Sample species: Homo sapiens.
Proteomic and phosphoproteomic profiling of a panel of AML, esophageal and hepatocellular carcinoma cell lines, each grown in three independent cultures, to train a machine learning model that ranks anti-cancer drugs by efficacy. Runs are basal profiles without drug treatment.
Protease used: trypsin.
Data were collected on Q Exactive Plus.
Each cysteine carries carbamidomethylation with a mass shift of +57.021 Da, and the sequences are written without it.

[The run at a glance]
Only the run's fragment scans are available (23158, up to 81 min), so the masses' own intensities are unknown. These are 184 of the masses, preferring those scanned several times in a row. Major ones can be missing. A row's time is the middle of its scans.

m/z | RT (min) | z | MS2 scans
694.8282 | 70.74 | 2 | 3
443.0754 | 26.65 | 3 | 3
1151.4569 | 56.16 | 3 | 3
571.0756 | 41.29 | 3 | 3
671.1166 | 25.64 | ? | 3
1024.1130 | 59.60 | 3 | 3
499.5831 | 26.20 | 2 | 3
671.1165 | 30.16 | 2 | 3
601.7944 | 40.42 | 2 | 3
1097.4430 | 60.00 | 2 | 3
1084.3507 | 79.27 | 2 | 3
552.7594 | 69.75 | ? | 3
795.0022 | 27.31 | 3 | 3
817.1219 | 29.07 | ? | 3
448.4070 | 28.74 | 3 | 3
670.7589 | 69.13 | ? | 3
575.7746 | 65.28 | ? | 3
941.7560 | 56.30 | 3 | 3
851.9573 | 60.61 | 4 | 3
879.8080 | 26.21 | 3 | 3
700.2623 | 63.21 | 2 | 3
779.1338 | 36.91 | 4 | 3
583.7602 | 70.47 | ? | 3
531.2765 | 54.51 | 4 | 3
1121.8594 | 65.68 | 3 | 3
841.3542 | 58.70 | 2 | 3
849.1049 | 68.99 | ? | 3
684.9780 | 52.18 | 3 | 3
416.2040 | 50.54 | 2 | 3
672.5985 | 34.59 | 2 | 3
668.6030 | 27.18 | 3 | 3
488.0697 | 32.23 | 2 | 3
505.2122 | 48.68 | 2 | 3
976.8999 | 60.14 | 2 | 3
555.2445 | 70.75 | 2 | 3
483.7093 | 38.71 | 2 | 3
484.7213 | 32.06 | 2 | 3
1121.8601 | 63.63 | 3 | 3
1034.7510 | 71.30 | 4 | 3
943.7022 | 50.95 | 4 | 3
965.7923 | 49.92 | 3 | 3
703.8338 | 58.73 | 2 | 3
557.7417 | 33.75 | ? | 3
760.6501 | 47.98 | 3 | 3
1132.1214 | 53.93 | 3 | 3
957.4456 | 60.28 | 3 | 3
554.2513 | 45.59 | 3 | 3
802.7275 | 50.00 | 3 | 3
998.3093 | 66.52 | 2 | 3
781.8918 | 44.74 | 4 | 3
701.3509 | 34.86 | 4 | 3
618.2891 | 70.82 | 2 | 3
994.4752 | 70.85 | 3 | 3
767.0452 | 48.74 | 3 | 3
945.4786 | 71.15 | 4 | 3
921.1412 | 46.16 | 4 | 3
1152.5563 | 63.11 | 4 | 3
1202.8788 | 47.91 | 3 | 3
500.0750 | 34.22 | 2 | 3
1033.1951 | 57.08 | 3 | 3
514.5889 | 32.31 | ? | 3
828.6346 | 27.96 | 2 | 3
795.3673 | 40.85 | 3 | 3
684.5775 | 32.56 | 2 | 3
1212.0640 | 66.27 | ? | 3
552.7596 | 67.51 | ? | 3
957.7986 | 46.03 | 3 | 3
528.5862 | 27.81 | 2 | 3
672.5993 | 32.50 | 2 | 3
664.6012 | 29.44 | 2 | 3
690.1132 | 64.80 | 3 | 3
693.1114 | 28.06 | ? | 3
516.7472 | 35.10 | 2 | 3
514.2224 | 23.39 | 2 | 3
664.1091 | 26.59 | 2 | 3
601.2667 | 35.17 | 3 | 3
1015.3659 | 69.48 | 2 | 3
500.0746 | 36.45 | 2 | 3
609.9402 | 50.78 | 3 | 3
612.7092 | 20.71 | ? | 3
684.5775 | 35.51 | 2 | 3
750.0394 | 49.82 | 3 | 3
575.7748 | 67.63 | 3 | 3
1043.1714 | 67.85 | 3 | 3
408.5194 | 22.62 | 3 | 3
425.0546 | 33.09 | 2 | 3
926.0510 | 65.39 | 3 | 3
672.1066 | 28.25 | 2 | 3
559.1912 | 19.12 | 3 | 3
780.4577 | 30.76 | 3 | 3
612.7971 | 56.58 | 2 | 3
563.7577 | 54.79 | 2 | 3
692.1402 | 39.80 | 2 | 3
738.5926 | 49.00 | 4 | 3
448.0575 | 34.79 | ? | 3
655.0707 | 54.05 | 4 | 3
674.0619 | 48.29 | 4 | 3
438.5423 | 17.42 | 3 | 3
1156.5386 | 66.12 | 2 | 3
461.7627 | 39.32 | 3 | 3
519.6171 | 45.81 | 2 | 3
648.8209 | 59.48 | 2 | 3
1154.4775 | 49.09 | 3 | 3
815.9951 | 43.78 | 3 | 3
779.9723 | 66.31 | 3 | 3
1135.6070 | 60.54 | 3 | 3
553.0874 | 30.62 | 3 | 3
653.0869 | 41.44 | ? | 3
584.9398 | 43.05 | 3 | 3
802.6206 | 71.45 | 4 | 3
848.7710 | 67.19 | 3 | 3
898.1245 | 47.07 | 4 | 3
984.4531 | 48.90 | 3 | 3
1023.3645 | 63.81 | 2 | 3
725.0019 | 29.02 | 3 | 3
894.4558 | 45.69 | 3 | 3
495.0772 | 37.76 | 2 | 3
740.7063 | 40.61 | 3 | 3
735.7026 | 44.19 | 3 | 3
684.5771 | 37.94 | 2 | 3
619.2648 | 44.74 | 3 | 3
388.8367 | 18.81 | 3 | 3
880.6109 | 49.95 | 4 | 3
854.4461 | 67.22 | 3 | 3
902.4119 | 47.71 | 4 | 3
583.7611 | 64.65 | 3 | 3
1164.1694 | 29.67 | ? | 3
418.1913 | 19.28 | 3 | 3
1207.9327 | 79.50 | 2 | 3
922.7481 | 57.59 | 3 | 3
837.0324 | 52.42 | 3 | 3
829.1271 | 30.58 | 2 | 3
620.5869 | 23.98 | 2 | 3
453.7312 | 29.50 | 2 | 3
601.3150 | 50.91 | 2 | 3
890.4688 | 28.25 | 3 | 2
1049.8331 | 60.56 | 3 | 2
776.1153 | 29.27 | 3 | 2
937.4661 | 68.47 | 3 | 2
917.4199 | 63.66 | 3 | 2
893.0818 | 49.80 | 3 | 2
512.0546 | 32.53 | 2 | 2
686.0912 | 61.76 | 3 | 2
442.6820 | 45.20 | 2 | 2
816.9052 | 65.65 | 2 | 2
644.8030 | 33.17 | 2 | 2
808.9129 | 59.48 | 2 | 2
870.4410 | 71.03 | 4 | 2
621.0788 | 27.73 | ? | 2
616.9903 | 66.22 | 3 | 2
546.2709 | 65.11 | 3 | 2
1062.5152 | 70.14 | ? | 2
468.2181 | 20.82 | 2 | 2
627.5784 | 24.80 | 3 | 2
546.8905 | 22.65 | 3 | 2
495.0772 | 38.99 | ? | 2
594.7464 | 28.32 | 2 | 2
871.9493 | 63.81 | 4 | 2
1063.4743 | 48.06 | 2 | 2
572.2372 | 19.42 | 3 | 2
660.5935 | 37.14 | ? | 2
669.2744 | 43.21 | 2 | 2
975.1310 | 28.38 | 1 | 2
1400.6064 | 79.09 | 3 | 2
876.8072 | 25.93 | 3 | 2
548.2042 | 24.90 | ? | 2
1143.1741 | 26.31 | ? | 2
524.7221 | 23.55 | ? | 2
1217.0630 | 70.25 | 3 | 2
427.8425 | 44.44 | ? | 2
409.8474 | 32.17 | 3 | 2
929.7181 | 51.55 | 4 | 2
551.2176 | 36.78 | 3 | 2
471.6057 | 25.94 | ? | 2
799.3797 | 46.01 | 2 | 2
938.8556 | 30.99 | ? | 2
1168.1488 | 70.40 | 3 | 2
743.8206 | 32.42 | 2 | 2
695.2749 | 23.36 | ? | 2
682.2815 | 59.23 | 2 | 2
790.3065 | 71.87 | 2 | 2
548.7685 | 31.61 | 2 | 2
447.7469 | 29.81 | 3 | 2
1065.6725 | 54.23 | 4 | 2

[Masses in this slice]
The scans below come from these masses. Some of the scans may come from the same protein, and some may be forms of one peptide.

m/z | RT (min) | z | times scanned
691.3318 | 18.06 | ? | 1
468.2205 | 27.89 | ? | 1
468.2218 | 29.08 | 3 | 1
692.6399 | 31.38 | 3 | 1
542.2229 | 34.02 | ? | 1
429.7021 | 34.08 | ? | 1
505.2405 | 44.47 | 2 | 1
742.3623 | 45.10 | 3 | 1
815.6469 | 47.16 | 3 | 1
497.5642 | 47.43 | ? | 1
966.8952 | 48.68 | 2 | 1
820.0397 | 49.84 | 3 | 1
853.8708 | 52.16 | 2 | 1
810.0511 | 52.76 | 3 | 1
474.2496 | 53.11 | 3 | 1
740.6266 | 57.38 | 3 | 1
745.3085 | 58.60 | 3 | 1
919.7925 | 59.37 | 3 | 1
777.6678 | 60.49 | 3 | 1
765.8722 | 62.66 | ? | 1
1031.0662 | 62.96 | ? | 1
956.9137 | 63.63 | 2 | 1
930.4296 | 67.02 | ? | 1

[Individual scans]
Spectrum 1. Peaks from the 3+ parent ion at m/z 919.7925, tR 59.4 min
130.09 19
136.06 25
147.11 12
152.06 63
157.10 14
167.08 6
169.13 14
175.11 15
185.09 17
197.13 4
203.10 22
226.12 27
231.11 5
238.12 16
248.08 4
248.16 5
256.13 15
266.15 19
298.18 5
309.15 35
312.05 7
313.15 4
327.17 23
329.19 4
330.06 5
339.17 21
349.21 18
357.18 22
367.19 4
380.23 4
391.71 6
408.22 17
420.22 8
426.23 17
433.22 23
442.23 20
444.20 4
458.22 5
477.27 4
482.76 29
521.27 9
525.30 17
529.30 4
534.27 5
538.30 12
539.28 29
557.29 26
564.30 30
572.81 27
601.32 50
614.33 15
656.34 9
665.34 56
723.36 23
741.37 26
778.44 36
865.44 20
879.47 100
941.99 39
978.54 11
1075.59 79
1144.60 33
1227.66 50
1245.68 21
Sequence: TTPSATSLPQTVVMTS[Phospho]PVTLTSQTTK
Match probability: 95%
Other candidates: nothing close
Source protein: Cyclic AMP-dependent transcription factor ATF-1 (ATF1, P18846)
Fragment ions: 130.09 [y1-NH3]; 147.11 [y1]; 169.13 [internal PV-CO]; 175.11 [y3^2+]; 185.09 [b2-H2O]; 197.13 [internal PV]; 203.10 [b2]; 226.12 [internal PQ]; 231.11 [internal VM]; 238.12 [internal PSA-H2O]; 248.16 [y2]; 256.13 [internal PSA]; 298.18 [internal SLP]; 309.15 [internal PQT-H2O]; 327.17 [internal PQT]; 349.21 [y3]; 357.18 [internal TPSA]; 426.23 [internal SLPQ]; 458.22 [b5]; 477.27 [y4]; 525.30 [internal PQTVV]; 529.30 [y10-H2O^2+]; 538.30 [y10^2+]; 557.29 [internal PSATSL]; 564.30 [y5]; 572.81 [y11-H3PO4^2+]; 656.34 [internal PQTVVM]; 665.34 [y6]; 741.37 [b8-H2O]; 778.44 [y7]; 879.47 [y8]; 978.54 [y9]; 1075.59 [y10]; 1144.60 [y11-H3PO4]; 1245.68 [y12-H3PO4]

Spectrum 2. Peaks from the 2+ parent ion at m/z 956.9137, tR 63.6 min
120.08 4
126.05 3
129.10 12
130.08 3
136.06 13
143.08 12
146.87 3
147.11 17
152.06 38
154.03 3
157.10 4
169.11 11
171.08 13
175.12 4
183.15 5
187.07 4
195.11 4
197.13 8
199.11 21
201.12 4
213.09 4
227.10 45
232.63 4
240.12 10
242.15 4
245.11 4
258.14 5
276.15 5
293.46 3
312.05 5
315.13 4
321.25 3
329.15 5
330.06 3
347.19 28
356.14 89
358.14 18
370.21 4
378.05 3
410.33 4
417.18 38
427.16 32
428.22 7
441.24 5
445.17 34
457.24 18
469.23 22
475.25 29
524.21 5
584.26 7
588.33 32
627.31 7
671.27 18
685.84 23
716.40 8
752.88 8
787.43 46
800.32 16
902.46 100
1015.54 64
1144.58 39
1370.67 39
Sequence: [Gln->pyro-Glu]-QYTS[Phospho]PEEIDAQLQAEK
Match probability: 60%
Other candidates: [Gln->pyro-Glu]-QYT[Phospho]SPEEIDAQLQAEK (35%)
The doubt is over which residue is modified.
Source protein: 28 kDa heat- and acid-stable phosphoprotein (PDAP1, Q13442)
Fragment ions (first sequence): 129.10 [y1-H2O]; 130.08 [y1-NH3]; 147.11 [y1]; 187.07 [internal DA]; 199.11 [internal PE-CO]; 227.10 [internal PE]; 242.15 [internal QL]; 258.14 [y2-H2O]; 276.15 [y2]; 315.13 [internal DAQ]; 329.15 [internal QAE]; 347.19 [y3]; 356.14 [internal PEE]; 358.14 [b3-H2O]; 370.21 [internal QLQ]; 428.22 [internal IDAQ]; 445.17 [b4-H3PO4]; 457.24 [y4-H2O]; 469.23 [internal PEEI]; 475.25 [y4]; 584.26 [internal PEEID]; 588.33 [y5]; 671.27 [b6-H3PO4]; 685.84 [y12^2+]; 716.40 [y6]; 787.43 [y7]; 800.32 [b7-H3PO4]; 902.46 [y8]; 1015.54 [y9]; 1144.58 [y10]; 1370.67 [y12]

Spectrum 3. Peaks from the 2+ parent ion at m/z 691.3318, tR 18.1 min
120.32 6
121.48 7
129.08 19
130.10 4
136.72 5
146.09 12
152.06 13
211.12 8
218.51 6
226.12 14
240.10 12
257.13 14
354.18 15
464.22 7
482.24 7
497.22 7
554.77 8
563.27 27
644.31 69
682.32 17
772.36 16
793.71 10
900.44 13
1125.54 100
Sequence: QQPQQQPSGNNR
Match probability: 90%
Other candidates: nothing close
Source protein: Nucleoporin NUP42 (NUP42, O15504)
Fragment ions: 226.12 [internal QP]; 240.10 [b2-NH3]; 257.13 [b2]; 354.18 [b3]; 464.22 [b4-H2O]; 482.24 [b4]; 554.77 [y10-NH3^2+]; 563.27 [y10^2+]; 644.31 [y6]; 682.32 [prec-H2O^2+]; 772.36 [y7]; 900.44 [y8]; 1125.54 [y10]

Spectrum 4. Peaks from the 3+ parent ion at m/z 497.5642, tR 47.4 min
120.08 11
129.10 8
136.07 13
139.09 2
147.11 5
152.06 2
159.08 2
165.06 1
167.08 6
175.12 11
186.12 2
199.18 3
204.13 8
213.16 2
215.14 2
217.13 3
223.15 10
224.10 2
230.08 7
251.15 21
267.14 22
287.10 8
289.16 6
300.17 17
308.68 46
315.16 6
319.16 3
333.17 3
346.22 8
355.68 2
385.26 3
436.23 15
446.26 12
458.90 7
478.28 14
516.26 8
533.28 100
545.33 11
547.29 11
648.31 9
Sequence: HLLNS[Phospho]PTDPFNR
Match probability: 95%
Other candidates: nothing close
Source protein: Ubiquitin conjugation factor E4 B (UBE4B, O95155)
Fragment ions: 120.08 [F immonium]; 175.12 [y1]; 223.15 [a2]; 251.15 [b2]; 267.14 [y4^2+]; 289.16 [y2]; 346.22 [b3-H2O]; 436.23 [y3]; 478.28 [b4]; 516.26 [y4-NH3]; 533.28 [y4]; 648.31 [y5]

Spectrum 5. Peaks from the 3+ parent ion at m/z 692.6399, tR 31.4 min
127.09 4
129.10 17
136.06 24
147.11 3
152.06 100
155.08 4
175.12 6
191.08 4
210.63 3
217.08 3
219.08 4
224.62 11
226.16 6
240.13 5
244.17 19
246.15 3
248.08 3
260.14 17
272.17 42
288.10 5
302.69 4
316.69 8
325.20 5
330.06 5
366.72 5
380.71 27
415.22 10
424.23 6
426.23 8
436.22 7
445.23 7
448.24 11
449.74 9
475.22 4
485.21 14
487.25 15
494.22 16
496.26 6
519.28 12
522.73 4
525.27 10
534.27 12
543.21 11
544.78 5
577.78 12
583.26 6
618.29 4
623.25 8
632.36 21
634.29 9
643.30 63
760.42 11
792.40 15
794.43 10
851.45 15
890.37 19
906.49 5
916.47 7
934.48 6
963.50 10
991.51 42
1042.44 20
Sequence: RGPHALQSSGPPST[Phospho]PSS[Phospho]PR
Match probability: 65%
Other candidates: RGPHALQSSGPPS[Phospho]TPSS[Phospho]PR (25%)
The doubt is over which residue is modified.
Source protein: Transcription factor HIVEP2 (HIVEP2, P31629)
Fragment ions (first sequence): 127.09 [internal GP-CO]; 155.08 [internal GP]; 175.12 [y1]; 224.62 [b4^2+]; 260.14 [b5^2+]; 272.17 [y2]; 316.69 [b6^2+]; 380.71 [b7^2+]; 415.22 [b8-H2O^2+]; 424.23 [b8^2+]; 448.24 [b4]; 487.25 [b10-H2O^2+]; 494.22 [y9-H3PO4^2+]; 496.26 [b10^2+]; 519.28 [b5]; 522.73 [y10-H3PO4^2+]; 525.27 [y5-H3PO4]; 543.21 [y9^2+]; 544.78 [b11^2+]; 623.25 [y5]; 632.36 [b6]; 760.42 [b7]; 890.37 [y8-H3PO4]; 906.49 [a9]; 916.47 [b9-H2O]; 934.48 [b9]; 991.51 [b10]

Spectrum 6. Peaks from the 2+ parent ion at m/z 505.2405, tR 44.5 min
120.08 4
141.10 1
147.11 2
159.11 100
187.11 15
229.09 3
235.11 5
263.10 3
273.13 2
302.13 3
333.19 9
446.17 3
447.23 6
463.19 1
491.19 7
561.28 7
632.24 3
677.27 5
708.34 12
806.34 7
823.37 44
Sequence: unassigned

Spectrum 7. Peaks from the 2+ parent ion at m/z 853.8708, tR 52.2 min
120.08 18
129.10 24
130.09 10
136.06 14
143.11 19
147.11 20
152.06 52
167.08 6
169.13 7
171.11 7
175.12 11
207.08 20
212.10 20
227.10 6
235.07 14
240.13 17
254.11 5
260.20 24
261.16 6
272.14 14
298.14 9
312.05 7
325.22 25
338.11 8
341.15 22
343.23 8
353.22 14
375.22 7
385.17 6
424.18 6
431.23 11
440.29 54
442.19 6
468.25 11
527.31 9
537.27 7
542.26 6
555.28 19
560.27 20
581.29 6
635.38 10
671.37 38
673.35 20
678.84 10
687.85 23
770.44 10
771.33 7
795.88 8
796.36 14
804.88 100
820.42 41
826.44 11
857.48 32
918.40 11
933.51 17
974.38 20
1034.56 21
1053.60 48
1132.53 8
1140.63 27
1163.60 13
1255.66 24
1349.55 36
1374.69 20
Sequence: M[Oxidation]SPNETLFLES[Phospho]TNK
Match probability: 75%
Other candidates: M[Oxidation]SPNETLFLEST[Phospho]NK (25%)
The doubt is over which residue is modified.
Source protein: Ras-related GTP-binding protein C (RRAGC, Q9HB90) (or a close relative)
Fragment ions (first sequence): 120.08 [F immonium]; 129.10 [y1-H2O]; 130.09 [y1-NH3]; 147.11 [y1]; 207.08 [a2]; 235.07 [b2]; 261.16 [y2]; 341.15 [internal PNE]; 431.23 [y4-H3PO4]; 442.19 [internal PNET]; 555.28 [internal PNETL]; 560.27 [y5-H3PO4]; 673.35 [y6-H3PO4]; 687.85 [y12-H3PO4^2+]; 771.33 [y6]; 804.88 [prec-H3PO4^2+]; 820.42 [y7-H3PO4]; 918.40 [y7]; 933.51 [y8-H3PO4]; 1034.56 [y9-H3PO4]; 1132.53 [y9]; 1163.60 [y10-H3PO4]; 1374.69 [y12-H3PO4]

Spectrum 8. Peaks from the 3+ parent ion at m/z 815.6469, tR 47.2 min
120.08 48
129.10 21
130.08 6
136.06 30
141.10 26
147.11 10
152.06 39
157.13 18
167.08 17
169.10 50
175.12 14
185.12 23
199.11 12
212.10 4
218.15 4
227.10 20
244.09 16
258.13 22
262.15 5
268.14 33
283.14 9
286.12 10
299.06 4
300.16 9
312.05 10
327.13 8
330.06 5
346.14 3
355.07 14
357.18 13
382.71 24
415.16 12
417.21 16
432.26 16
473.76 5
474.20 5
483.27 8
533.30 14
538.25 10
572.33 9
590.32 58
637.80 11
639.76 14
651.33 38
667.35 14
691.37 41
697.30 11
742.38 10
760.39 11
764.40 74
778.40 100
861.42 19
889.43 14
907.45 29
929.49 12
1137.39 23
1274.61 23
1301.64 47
Sequence: LADMEHS[Phospho]SGESS[Phospho]FESTGTGLSR
Match probability: 25%
Other candidates: LADMEHSS[Phospho]GESS[Phospho]FESTGTGLSR (25%); LADMEHS[Phospho]SGES[Phospho]SFESTGTGLSR (15%); LADMEHSS[Phospho]GES[Phospho]SFESTGTGLSR (15%)
The doubt is over which residue is modified.
Source protein: Transcription factor HIVEP2 (HIVEP2, P31629)
Fragment ions (first sequence): 120.08 [F immonium]; 157.13 [a2]; 175.12 [y1]; 262.15 [y2]; 300.16 [b3]; 432.26 [y4]; 533.30 [y5]; 590.32 [y6]; 691.37 [y7]; 697.30 [b6]; 778.40 [y8]; 889.43 [y9-H2O]; 907.45 [y9]; 1137.39 [b10]

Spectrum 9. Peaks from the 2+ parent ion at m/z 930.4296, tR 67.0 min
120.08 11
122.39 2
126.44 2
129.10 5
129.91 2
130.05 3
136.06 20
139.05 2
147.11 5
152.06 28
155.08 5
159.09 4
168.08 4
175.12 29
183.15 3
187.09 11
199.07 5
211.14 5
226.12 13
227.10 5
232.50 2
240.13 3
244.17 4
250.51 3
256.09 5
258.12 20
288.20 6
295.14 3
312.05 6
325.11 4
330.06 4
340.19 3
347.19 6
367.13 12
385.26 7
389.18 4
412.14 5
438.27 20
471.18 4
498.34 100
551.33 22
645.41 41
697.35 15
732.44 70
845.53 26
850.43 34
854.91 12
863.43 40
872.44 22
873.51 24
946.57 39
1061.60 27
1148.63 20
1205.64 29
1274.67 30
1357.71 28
Sequence: QGSNTS[Phospho]GSDTLSFPLLR
Match probability: 98%
Other candidates: nothing close
Source protein: Ankyrin repeat and IBR domain-containing protein 1 (ANKIB1, Q9P2G1)
Fragment ions: 120.08 [F immonium]; 168.08 [b2-H2O]; 175.12 [y1]; 183.15 [internal PL-CO]; 211.14 [internal PL]; 256.09 [b3-NH3]; 288.20 [y2]; 471.18 [b5-NH3]; 498.34 [y4]; 645.41 [y5]; 732.44 [y6]; 845.53 [y7]; 946.57 [y8]; 1061.60 [y9]; 1148.63 [y10]; 1205.64 [y11]; 1274.67 [y12-H3PO4]

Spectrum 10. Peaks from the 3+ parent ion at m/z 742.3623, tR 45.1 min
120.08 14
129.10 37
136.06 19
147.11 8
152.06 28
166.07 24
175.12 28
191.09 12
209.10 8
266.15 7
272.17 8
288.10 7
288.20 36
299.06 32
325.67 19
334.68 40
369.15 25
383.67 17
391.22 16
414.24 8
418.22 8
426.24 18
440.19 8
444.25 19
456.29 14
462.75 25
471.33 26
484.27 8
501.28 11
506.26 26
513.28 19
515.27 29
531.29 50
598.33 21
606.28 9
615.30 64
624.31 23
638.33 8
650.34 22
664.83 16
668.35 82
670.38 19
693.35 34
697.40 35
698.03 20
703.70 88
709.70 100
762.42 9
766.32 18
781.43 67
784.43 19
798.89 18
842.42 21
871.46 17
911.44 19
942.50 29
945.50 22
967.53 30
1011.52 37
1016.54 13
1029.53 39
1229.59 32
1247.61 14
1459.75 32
Sequence: RPGTSVVSSASMSVLHSSS[Phospho]LR
Match probability: 75%
Other candidates: RPGTSVVSSASMSVLHSS[Phospho]SLR (20%)
The doubt is over which residue is modified.
Source protein: Ankyrin repeat and IBR domain-containing protein 1 (ANKIB1, Q9P2G1)
Fragment ions (first sequence): 175.12 [y1]; 266.15 [y5-H3PO4^2+]; 288.20 [y2]; 334.68 [y6-H3PO4^2+]; 383.67 [y6^2+]; 391.22 [y7-H3PO4^2+]; 444.25 [y4-H3PO4]; 462.75 [b10-H2O^2+]; 484.27 [y9-H3PO4^2+]; 506.26 [b11-H2O^2+]; 515.27 [b11^2+]; 531.29 [y5-H3PO4]; 598.33 [b6]; 615.30 [b13-H2O^2+]; 624.31 [b13^2+]; 664.83 [b14-H2O^2+]; 668.35 [y6-H3PO4]; 697.40 [b7]; 709.70 [prec-H3PO4^3+]; 766.32 [y6]; 781.43 [y7-H3PO4]; 784.43 [b8]; 842.42 [b17^2+]; 871.46 [b9]; 942.50 [b10]; 967.53 [y9-H3PO4]; 1011.52 [b11-H2O]; 1029.53 [b11]; 1229.59 [b13-H2O]; 1247.61 [b13]; 1459.75 [b15]

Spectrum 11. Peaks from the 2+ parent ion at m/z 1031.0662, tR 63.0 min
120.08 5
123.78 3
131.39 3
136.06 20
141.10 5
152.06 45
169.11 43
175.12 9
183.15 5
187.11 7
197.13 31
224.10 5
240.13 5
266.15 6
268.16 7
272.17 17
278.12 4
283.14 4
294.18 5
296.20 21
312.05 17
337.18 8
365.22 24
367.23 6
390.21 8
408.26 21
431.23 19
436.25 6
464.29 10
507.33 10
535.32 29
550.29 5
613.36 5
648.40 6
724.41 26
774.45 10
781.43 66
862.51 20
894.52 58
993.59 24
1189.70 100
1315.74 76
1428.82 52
Sequence: APAPVVLGS[Phospho]PVVLGPPVGQAR
Match probability: 99%
Other candidates: nothing close
Source protein: Zinc finger protein 574 (ZNF574, Q6ZN55)
Fragment ions: 141.10 [a2]; 175.12 [y1]; 197.13 [internal PV]; 240.13 [b3]; 266.15 [internal PAP]; 268.16 [internal APV]; 294.18 [internal PPV]; 296.20 [internal PVV]; 337.18 [b4]; 365.22 [internal PAPV]; 367.23 [internal APVV]; 408.26 [a5]; 431.23 [y4]; 436.25 [b5]; 464.29 [internal PAPVV]; 507.33 [a6]; 535.32 [b6]; 648.40 [b7]; 724.41 [y7]; 774.45 [b9-H3PO4]; 781.43 [y8]; 862.51 [y18-H3PO4^2+]; 894.52 [y9]; 993.59 [y10]; 1189.70 [y12]; 1315.74 [y14-H3PO4]; 1428.82 [y15-H3PO4]

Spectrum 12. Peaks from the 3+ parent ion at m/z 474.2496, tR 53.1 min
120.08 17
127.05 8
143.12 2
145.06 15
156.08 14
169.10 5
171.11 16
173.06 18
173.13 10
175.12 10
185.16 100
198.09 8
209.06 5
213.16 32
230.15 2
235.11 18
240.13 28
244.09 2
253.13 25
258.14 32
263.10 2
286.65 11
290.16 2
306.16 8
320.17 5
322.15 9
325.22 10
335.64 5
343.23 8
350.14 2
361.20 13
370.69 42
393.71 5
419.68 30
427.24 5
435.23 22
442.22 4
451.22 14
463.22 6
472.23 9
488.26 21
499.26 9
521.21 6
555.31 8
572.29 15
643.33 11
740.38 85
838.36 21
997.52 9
Sequence: LVIGSLPAHLS[Phospho]PH
Match probability: 99%
Other candidates: nothing close
Source protein: E3 ubiquitin-protein ligase ZNRF2 (ZNRF2, Q8NHG8)
Fragment ions: 127.05 [internal GS-H2O]; 143.12 [internal IG-CO]; 145.06 [internal GS]; 156.08 [y1]; 169.10 [internal PA]; 171.11 [internal IG]; 185.16 [a2]; 213.16 [b2]; 240.13 [internal IGS-H2O]; 253.13 [y2]; 258.14 [internal IGS]; 286.65 [y5-H3PO4^2+]; 306.16 [internal PAH]; 322.15 [y3-H3PO4]; 335.64 [y5^2+]; 370.69 [y7-H3PO4^2+]; 419.68 [y7^2+]; 427.24 [y8-H3PO4^2+]; 435.23 [y4-H3PO4]; 499.26 [y10-H3PO4^2+]; 572.29 [y5-H3PO4]; 643.33 [y6-H3PO4]; 740.38 [y7-H3PO4]; 838.36 [y7]; 997.52 [y10-H3PO4]

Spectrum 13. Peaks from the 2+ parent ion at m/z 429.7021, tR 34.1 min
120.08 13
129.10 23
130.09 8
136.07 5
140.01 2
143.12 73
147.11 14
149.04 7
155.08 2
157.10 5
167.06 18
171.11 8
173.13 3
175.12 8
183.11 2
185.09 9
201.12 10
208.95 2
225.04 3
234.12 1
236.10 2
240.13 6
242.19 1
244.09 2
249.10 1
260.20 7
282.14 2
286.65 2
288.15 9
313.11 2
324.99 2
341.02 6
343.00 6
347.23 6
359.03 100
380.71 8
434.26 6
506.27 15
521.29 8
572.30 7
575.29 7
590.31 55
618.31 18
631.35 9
Sequence: GIS[Phospho]SSSLK
Match probability: 98%
Other candidates: nothing close
Source protein: Transcription factor HIVEP2 (HIVEP2, P31629)
Fragment ions: 129.10 [y1-H2O]; 130.09 [y1-NH3]; 143.12 [a2]; 147.11 [y1]; 171.11 [b2]; 240.13 [b3-H3PO4]; 242.19 [y2-H2O]; 260.20 [y2]; 347.23 [y3]; 380.71 [prec-H3PO4^2+]; 434.26 [y4]; 521.29 [y5]; 590.31 [y6-H3PO4]

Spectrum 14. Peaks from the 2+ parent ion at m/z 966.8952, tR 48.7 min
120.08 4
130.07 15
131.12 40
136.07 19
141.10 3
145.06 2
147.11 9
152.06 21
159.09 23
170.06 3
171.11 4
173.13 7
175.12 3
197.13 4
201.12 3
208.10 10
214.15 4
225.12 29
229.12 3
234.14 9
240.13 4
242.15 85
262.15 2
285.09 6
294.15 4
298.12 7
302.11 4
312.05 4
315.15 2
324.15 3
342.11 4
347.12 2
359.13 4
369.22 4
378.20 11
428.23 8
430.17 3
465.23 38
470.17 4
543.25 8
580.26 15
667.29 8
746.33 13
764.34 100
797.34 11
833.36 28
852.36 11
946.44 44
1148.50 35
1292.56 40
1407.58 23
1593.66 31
Sequence: LQWDGSSDLS[Phospho]PSDSGSSK
Match probability: 99%
Other candidates: nothing close
Source protein: Ataxin-7-like protein 3 (ATXN7L3, Q14CW9)
Fragment ions: 145.06 [internal GS]; 147.11 [y1]; 159.09 [W immonium]; 201.12 [internal DL-CO]; 214.15 [a2]; 225.12 [b2-NH3]; 229.12 [internal DL]; 234.14 [y2]; 242.15 [b2]; 302.11 [internal WD]; 315.15 [internal QW]; 347.12 [internal DGSS]; 359.13 [internal WDG]; 378.20 [y4]; 428.23 [b3]; 430.17 [internal QWD]; 465.23 [y5]; 543.25 [b4]; 580.26 [y6]; 667.29 [y7]; 746.33 [y8-H2O]; 764.34 [y8]; 797.34 [y16-H3PO4^2+]; 833.36 [y9-H3PO4]; 946.44 [y10-H3PO4]; 1148.50 [y12-H3PO4]; 1292.56 [y14-H3PO4]; 1407.58 [y15-H3PO4]; 1593.66 [y16-H3PO4]

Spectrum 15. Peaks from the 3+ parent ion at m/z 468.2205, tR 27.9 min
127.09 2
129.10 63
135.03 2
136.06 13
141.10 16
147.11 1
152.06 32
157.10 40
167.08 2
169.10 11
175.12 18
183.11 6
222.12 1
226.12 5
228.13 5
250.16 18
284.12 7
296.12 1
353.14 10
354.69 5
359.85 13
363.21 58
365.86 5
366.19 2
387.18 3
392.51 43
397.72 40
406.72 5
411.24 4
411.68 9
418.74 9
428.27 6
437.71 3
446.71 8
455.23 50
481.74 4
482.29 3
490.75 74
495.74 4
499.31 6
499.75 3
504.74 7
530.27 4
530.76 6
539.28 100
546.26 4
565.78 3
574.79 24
Sequence: GVAPADS[Phospho]PEAPRR
Match probability: 99%
Other candidates: nothing close
Source protein: Ankyrin repeat and IBR domain-containing protein 1 (ANKIB1, Q9P2G1)
Fragment ions: 129.10 [a2]; 141.10 [internal AP-CO]; 157.10 [b2]; 169.10 [internal AP]; 175.12 [y1]; 228.13 [b3]; 250.16 [y4^2+]; 284.12 [internal PAD]; 354.69 [y6-NH3^2+]; 363.21 [y6^2+]; 392.51 [y10^3+]; 397.72 [y7-H3PO4^2+]; 411.24 [y3-NH3]; 428.27 [y3]; 446.71 [y7^2+]; 455.23 [y8-H3PO4^2+]; 482.29 [y4-NH3]; 490.75 [y9-H3PO4^2+]; 499.31 [y4]; 539.28 [y10-H3PO4^2+]; 565.78 [b12-H3PO4^2+]; 574.79 [y11-H3PO4^2+]

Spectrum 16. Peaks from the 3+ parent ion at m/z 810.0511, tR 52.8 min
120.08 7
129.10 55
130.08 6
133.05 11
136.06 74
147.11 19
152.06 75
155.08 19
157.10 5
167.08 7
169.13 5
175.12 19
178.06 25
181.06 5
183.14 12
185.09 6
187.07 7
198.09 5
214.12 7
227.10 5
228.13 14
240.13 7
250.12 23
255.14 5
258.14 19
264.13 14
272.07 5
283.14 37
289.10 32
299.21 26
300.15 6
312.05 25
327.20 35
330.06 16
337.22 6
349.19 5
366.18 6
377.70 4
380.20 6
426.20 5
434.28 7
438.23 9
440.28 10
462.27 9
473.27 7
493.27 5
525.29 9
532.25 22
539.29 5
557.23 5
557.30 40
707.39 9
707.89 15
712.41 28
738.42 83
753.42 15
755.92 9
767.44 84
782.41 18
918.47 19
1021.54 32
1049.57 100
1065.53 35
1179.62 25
Sequence: CQPGGGPPS[Phospho]PPPGIPGQPLPSPTR
Match probability: 90%
Other candidates: nothing close
Source protein: Semaphorin-4C (SEMA4C, Q9C0C4)
Fragment ions: 175.12 [y1]; 272.07 [b2-NH3]; 283.14 [internal QPG]; 289.10 [b2]; 349.19 [internal PPPG]; 366.18 [internal PGGGP]; 462.27 [internal PPPGI]; 493.27 [internal PGQPL]; 525.29 [y10^2+]; 539.29 [y5-H2O]; 557.30 [y5]; 707.39 [y14^2+]; 755.92 [y15^2+]; 767.44 [y7]; 1021.54 [y22-H3PO4^2+]; 1049.57 [y10]

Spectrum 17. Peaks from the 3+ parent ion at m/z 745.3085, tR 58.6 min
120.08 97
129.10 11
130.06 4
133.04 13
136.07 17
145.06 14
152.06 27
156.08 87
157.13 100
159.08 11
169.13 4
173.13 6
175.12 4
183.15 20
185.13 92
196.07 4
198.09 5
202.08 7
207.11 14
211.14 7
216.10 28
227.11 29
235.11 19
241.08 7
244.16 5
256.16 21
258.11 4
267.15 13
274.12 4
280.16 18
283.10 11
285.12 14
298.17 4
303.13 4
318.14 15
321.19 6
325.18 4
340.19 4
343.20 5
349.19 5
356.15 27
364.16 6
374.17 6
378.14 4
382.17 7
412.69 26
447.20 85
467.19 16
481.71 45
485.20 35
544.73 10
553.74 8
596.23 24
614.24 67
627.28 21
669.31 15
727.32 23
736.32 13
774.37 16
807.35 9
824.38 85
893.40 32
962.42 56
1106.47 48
Sequence: ALASNTSFFSGCS[Phospho]PIEEEAH
Match probability: 85%
Other candidates: ALASNTSFFS[Phospho]GCSPIEEEAH (5%); ALASNTS[Phospho]FFSGCSPIEEEAH (5%)
The doubt is over which residue is modified.
Source protein: Chromosome-associated kinesin KIF4A (KIF4A, O95239) (or a close relative)
Fragment ions (first sequence): 120.08 [F immonium]; 133.04 [C(cam) immonium]; 145.06 [internal SG]; 156.08 [y1]; 157.13 [a2]; 183.15 [internal PI-CO]; 185.13 [b2]; 198.09 [internal NT-H2O]; 202.08 [internal SN]; 207.11 [internal SF-CO]; 211.14 [internal PI]; 216.10 [internal NT]; 227.11 [y2]; 235.11 [internal SF]; 256.16 [b3]; 285.12 [internal SNT-H2O]; 303.13 [internal SNT]; 325.18 [b4-H2O]; 340.19 [internal PIE]; 343.20 [b4]; 356.15 [y3]; 364.16 [y6^2+]; 374.17 [internal ASNT]; 378.14 [internal S[Phospho]PI]; 382.17 [internal SFF]; 412.69 [y7^2+]; 447.20 [y8-H3PO4^2+]; 467.19 [y4-H2O]; 485.20 [y4]; 596.23 [y5-H2O]; 614.24 [y5]; 669.31 [internal PIEEEA]; 727.32 [y6]; 774.37 [b8-H2O]; 824.38 [y7]; 893.40 [y8-H3PO4]

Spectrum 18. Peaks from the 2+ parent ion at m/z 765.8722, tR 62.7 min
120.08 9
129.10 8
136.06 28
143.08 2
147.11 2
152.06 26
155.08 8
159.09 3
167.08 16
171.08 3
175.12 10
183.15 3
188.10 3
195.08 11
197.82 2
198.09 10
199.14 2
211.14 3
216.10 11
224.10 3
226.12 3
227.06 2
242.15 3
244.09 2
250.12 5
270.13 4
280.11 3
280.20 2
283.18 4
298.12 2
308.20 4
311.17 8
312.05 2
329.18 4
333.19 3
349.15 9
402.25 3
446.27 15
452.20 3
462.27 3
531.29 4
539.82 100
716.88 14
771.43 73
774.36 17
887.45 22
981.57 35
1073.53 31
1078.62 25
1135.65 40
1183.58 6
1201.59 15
Sequence: MS[Phospho]PGPPIPLDIASR
Match probability: 99%
Other candidates: nothing close
Source protein: Transcription factor HIVEP2 (HIVEP2, P31629)
Fragment ions: 155.08 [internal PG]; 175.12 [y1]; 183.15 [internal PI-CO]; 211.14 [internal PI]; 298.12 [b3-H3PO4]; 308.20 [internal PPI]; 333.19 [y3]; 446.27 [y4]; 452.20 [b5-H3PO4]; 462.27 [internal PGPPI]; 539.82 [y10^2+]; 716.88 [prec-H3PO4^2+]; 771.43 [y7]; 981.57 [y9]; 1078.62 [y10]; 1135.65 [y11]

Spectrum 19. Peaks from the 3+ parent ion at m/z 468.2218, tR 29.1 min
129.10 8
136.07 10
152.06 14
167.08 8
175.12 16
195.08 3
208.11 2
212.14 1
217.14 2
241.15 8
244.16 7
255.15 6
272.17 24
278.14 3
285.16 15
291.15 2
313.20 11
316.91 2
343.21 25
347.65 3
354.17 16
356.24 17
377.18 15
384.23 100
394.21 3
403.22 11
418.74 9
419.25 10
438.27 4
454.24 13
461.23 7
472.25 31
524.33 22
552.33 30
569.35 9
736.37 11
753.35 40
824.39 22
Sequence: RGVAPADS[Phospho]PEAPR
Match probability: 99%
Other candidates: nothing close
Source protein: Ankyrin repeat and IBR domain-containing protein 1 (ANKIB1, Q9P2G1)
Fragment ions: 175.12 [y1]; 241.15 [b5^2+]; 255.15 [y2-NH3]; 272.17 [y2]; 285.16 [y5^2+]; 313.20 [b3]; 343.21 [y3]; 356.24 [a4]; 377.18 [y7-H3PO4^2+]; 384.23 [b4]; 454.24 [y4-H2O]; 461.23 [y9-H3PO4^2+]; 472.25 [y4]; 524.33 [a6]; 552.33 [b6]; 753.35 [y7-H3PO4]; 824.39 [y8-H3PO4]

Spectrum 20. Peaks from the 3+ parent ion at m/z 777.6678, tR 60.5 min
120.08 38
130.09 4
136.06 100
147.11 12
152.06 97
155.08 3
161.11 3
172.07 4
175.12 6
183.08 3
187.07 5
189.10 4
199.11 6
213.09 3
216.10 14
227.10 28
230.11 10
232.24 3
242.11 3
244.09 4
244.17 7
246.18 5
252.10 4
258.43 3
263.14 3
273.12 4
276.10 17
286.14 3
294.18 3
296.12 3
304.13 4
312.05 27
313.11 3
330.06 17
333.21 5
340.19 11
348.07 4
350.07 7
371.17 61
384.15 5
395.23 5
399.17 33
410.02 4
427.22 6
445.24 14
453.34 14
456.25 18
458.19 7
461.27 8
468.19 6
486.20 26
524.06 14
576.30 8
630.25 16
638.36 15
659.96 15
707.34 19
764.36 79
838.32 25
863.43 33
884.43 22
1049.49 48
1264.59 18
Sequence: [Gln->pyro-Glu]-QAS[Phospho]FSGSPEISQGEVGMDQSVK
Match probability: 95%
Other candidates: nothing close
Source protein: Transcription factor HIVEP2 (HIVEP2, P31629)
Fragment ions: 120.08 [F immonium]; 130.09 [y1-NH3]; 147.11 [y1]; 155.08 [a2]; 183.08 [b2]; 242.11 [internal GSP]; 246.18 [y2]; 252.10 [b3-H3PO4]; 273.12 [internal SQG]; 333.21 [y3]; 340.19 [internal PEI]; 350.07 [b3]; 399.17 [b4-H3PO4]; 427.22 [internal SPEI]; 461.27 [y4]; 486.20 [b5-H3PO4]; 576.30 [y5]; 630.25 [b7-H3PO4]; 707.34 [y6]; 764.36 [y7]; 863.43 [y8]; 1049.49 [y10]; 1264.59 [y12]

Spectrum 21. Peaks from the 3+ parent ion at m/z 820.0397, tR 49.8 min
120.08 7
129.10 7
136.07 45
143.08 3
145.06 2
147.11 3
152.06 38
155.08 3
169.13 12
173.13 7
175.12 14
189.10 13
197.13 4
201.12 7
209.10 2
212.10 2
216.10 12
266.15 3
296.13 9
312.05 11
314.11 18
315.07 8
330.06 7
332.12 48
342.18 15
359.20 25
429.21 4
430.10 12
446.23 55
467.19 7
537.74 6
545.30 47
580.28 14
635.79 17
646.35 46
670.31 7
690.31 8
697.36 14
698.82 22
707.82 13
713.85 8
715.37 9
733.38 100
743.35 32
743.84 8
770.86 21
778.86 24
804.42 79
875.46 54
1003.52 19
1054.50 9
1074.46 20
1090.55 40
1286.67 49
Sequence: S[Phospho]FDYGNLSHAPVSGAAASTVSPSR
Match probability: 99%
Other candidates: nothing close
Source protein: Transcription factor HIVEP2 (HIVEP2, P31629)
Fragment ions: 120.08 [F immonium]; 143.08 [internal AA]; 145.06 [internal SG]; 169.13 [internal PV-CO]; 173.13 [internal LS-CO]; 175.12 [y1]; 197.13 [internal PV]; 201.12 [internal LS]; 209.10 [internal HA]; 216.10 [internal SGA]; 296.13 [internal SHA]; 315.07 [b2]; 332.12 [b3-H3PO4]; 342.18 [y3-NH3]; 359.20 [y3]; 429.21 [y4-NH3]; 430.10 [b3]; 446.23 [y4]; 537.74 [b10-H3PO4^2+]; 545.30 [y5]; 635.79 [b12-H3PO4^2+]; 646.35 [y6]; 707.82 [b14-H3PO4^2+]; 715.37 [y7-H2O]; 733.38 [y7]; 743.35 [b15-H3PO4^2+]; 778.86 [b16-H3PO4^2+]; 804.42 [y8]; 875.46 [y9]; 1003.52 [y11]; 1074.46 [b10-H3PO4]; 1090.55 [y12]; 1286.67 [y14]

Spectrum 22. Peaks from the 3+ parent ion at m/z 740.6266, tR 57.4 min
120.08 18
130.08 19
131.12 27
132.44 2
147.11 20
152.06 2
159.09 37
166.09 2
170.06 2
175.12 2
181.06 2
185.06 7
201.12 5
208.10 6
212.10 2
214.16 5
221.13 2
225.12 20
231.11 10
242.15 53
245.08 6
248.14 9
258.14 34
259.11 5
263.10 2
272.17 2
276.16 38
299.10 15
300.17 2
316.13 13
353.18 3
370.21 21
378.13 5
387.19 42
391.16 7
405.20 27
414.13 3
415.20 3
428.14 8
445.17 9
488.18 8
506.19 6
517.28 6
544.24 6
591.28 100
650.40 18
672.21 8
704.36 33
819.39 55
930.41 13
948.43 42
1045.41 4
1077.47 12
Sequence: IQQFDDGGS[Phospho]DEEDIWEEK
Match probability: 99%
Other candidates: nothing close
Source protein: Serine/threonine-protein phosphatase 6 regulatory subunit 3 (PPP6R3, Q5H9R7)
Fragment ions: 120.08 [F immonium]; 147.11 [y1]; 159.09 [W immonium]; 214.16 [a2]; 225.12 [b2-NH3]; 242.15 [b2]; 245.08 [internal DE]; 258.14 [y2-H2O]; 263.10 [internal FD]; 272.17 [internal IW-CO]; 276.16 [y2]; 300.17 [internal IW]; 316.13 [internal WE]; 353.18 [b3-NH3]; 370.21 [b3]; 387.19 [y3-H2O]; 391.16 [internal QFD]; 405.20 [y3]; 415.20 [internal DIW]; 445.17 [internal WEE]; 506.19 [internal QFDD]; 517.28 [b4]; 544.24 [internal EDIW]; 591.28 [y4]; 704.36 [y5]; 819.39 [y6]; 930.41 [y7-H2O]; 948.43 [y7]; 1077.47 [y8]

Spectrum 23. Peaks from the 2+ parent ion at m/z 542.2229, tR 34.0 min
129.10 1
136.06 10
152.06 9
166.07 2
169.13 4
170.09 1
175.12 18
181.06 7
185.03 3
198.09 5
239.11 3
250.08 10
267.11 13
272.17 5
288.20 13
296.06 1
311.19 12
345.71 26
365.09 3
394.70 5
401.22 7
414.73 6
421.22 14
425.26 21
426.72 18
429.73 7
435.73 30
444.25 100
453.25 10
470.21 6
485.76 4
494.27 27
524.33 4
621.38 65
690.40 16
Sequence: S[Phospho]QS[Phospho]PVHLR
Match probability: 99%
Other candidates: nothing close
Source protein: Msx2-interacting protein (SPEN, Q96T58)
Fragment ions: 175.12 [y1]; 198.09 [b2-H3PO4]; 288.20 [y2]; 296.06 [b2]; 311.19 [y5^2+]; 345.71 [y6-H3PO4^2+]; 365.09 [b3-H3PO4]; 394.70 [y6^2+]; 425.26 [y3]; 524.33 [y4]; 621.38 [y5]; 690.40 [y6-H3PO4]

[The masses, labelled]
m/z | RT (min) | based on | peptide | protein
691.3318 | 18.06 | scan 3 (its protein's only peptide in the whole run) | QQPQQQPSGNNR | NUP42 (rests on one peptide)
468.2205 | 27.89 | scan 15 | GVAPADS[Phospho]PEAPRR | ANKIB1
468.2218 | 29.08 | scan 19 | RGVAPADS[Phospho]PEAPR | ANKIB1
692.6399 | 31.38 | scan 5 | RGPHALQSSGPPST[Phospho]PSS[Phospho]PR (site uncertain) | HIVEP2
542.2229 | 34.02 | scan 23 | S[Phospho]QS[Phospho]PVHLR | SPEN
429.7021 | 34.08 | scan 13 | GIS[Phospho]SSSLK | HIVEP2
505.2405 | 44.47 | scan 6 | unknown | -
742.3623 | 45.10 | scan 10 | RPGTSVVSSASMSVLHSSS[Phospho]LR (site uncertain) | ANKIB1
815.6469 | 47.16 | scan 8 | LADMEHS[Phospho]SGESS[Phospho]FESTGTGLSR (site uncertain) | HIVEP2
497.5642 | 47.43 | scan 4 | HLLNS[Phospho]PTDPFNR | UBE4B
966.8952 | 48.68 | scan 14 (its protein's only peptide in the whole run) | LQWDGSSDLS[Phospho]PSDSGSSK | ATXN7L3 (rests on one peptide)
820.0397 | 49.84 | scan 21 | S[Phospho]FDYGNLSHAPVSGAAASTVSPSR | HIVEP2
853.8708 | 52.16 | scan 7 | M[Oxidation]SPNETLFLES[Phospho]TNK (site uncertain) | RRAGC (or a close relative)
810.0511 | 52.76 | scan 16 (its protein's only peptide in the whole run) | CQPGGGPPS[Phospho]PPPGIPGQPLPSPTR | SEMA4C (rests on one peptide)
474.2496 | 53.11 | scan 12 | LVIGSLPAHLS[Phospho]PH | ZNRF2
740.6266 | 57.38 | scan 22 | IQQFDDGGS[Phospho]DEEDIWEEK | PPP6R3
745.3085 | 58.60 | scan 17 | ALASNTSFFSGCS[Phospho]PIEEEAH (site uncertain) | KIF4A (or a close relative)
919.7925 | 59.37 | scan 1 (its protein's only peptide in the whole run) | TTPSATSLPQTVVMTS[Phospho]PVTLTSQTTK | ATF1 (rests on one peptide)
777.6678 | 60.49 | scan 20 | [Gln->pyro-Glu]-QAS[Phospho]FSGSPEISQGEVGMDQSVK | HIVEP2
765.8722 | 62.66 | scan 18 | MS[Phospho]PGPPIPLDIASR | HIVEP2
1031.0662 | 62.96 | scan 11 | APAPVVLGS[Phospho]PVVLGPPVGQAR | ZNF574
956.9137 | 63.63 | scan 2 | [Gln->pyro-Glu]-QYTS[Phospho]PEEIDAQLQAEK (site uncertain) | PDAP1
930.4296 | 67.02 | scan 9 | QGSNTS[Phospho]GSDTLSFPLLR | ANKIB1

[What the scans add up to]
- Scans 5, 8, 13, 18, 20 and 21: 6 peptides of Transcription factor HIVEP2 (HIVEP2, P31629). These scans cover residues 295-308, 617-624, 944-965, 1050-1073, 1083-1104 and 2285-2303 of its 2446 residues.
- Scans 9, 10, 15 and 19: 4 peptides of Ankyrin repeat and IBR domain-containing protein 1 (ANKIB1, Q9P2G1). These scans cover residues 436-452, 730-743 and 809-829 of its 1089 residues.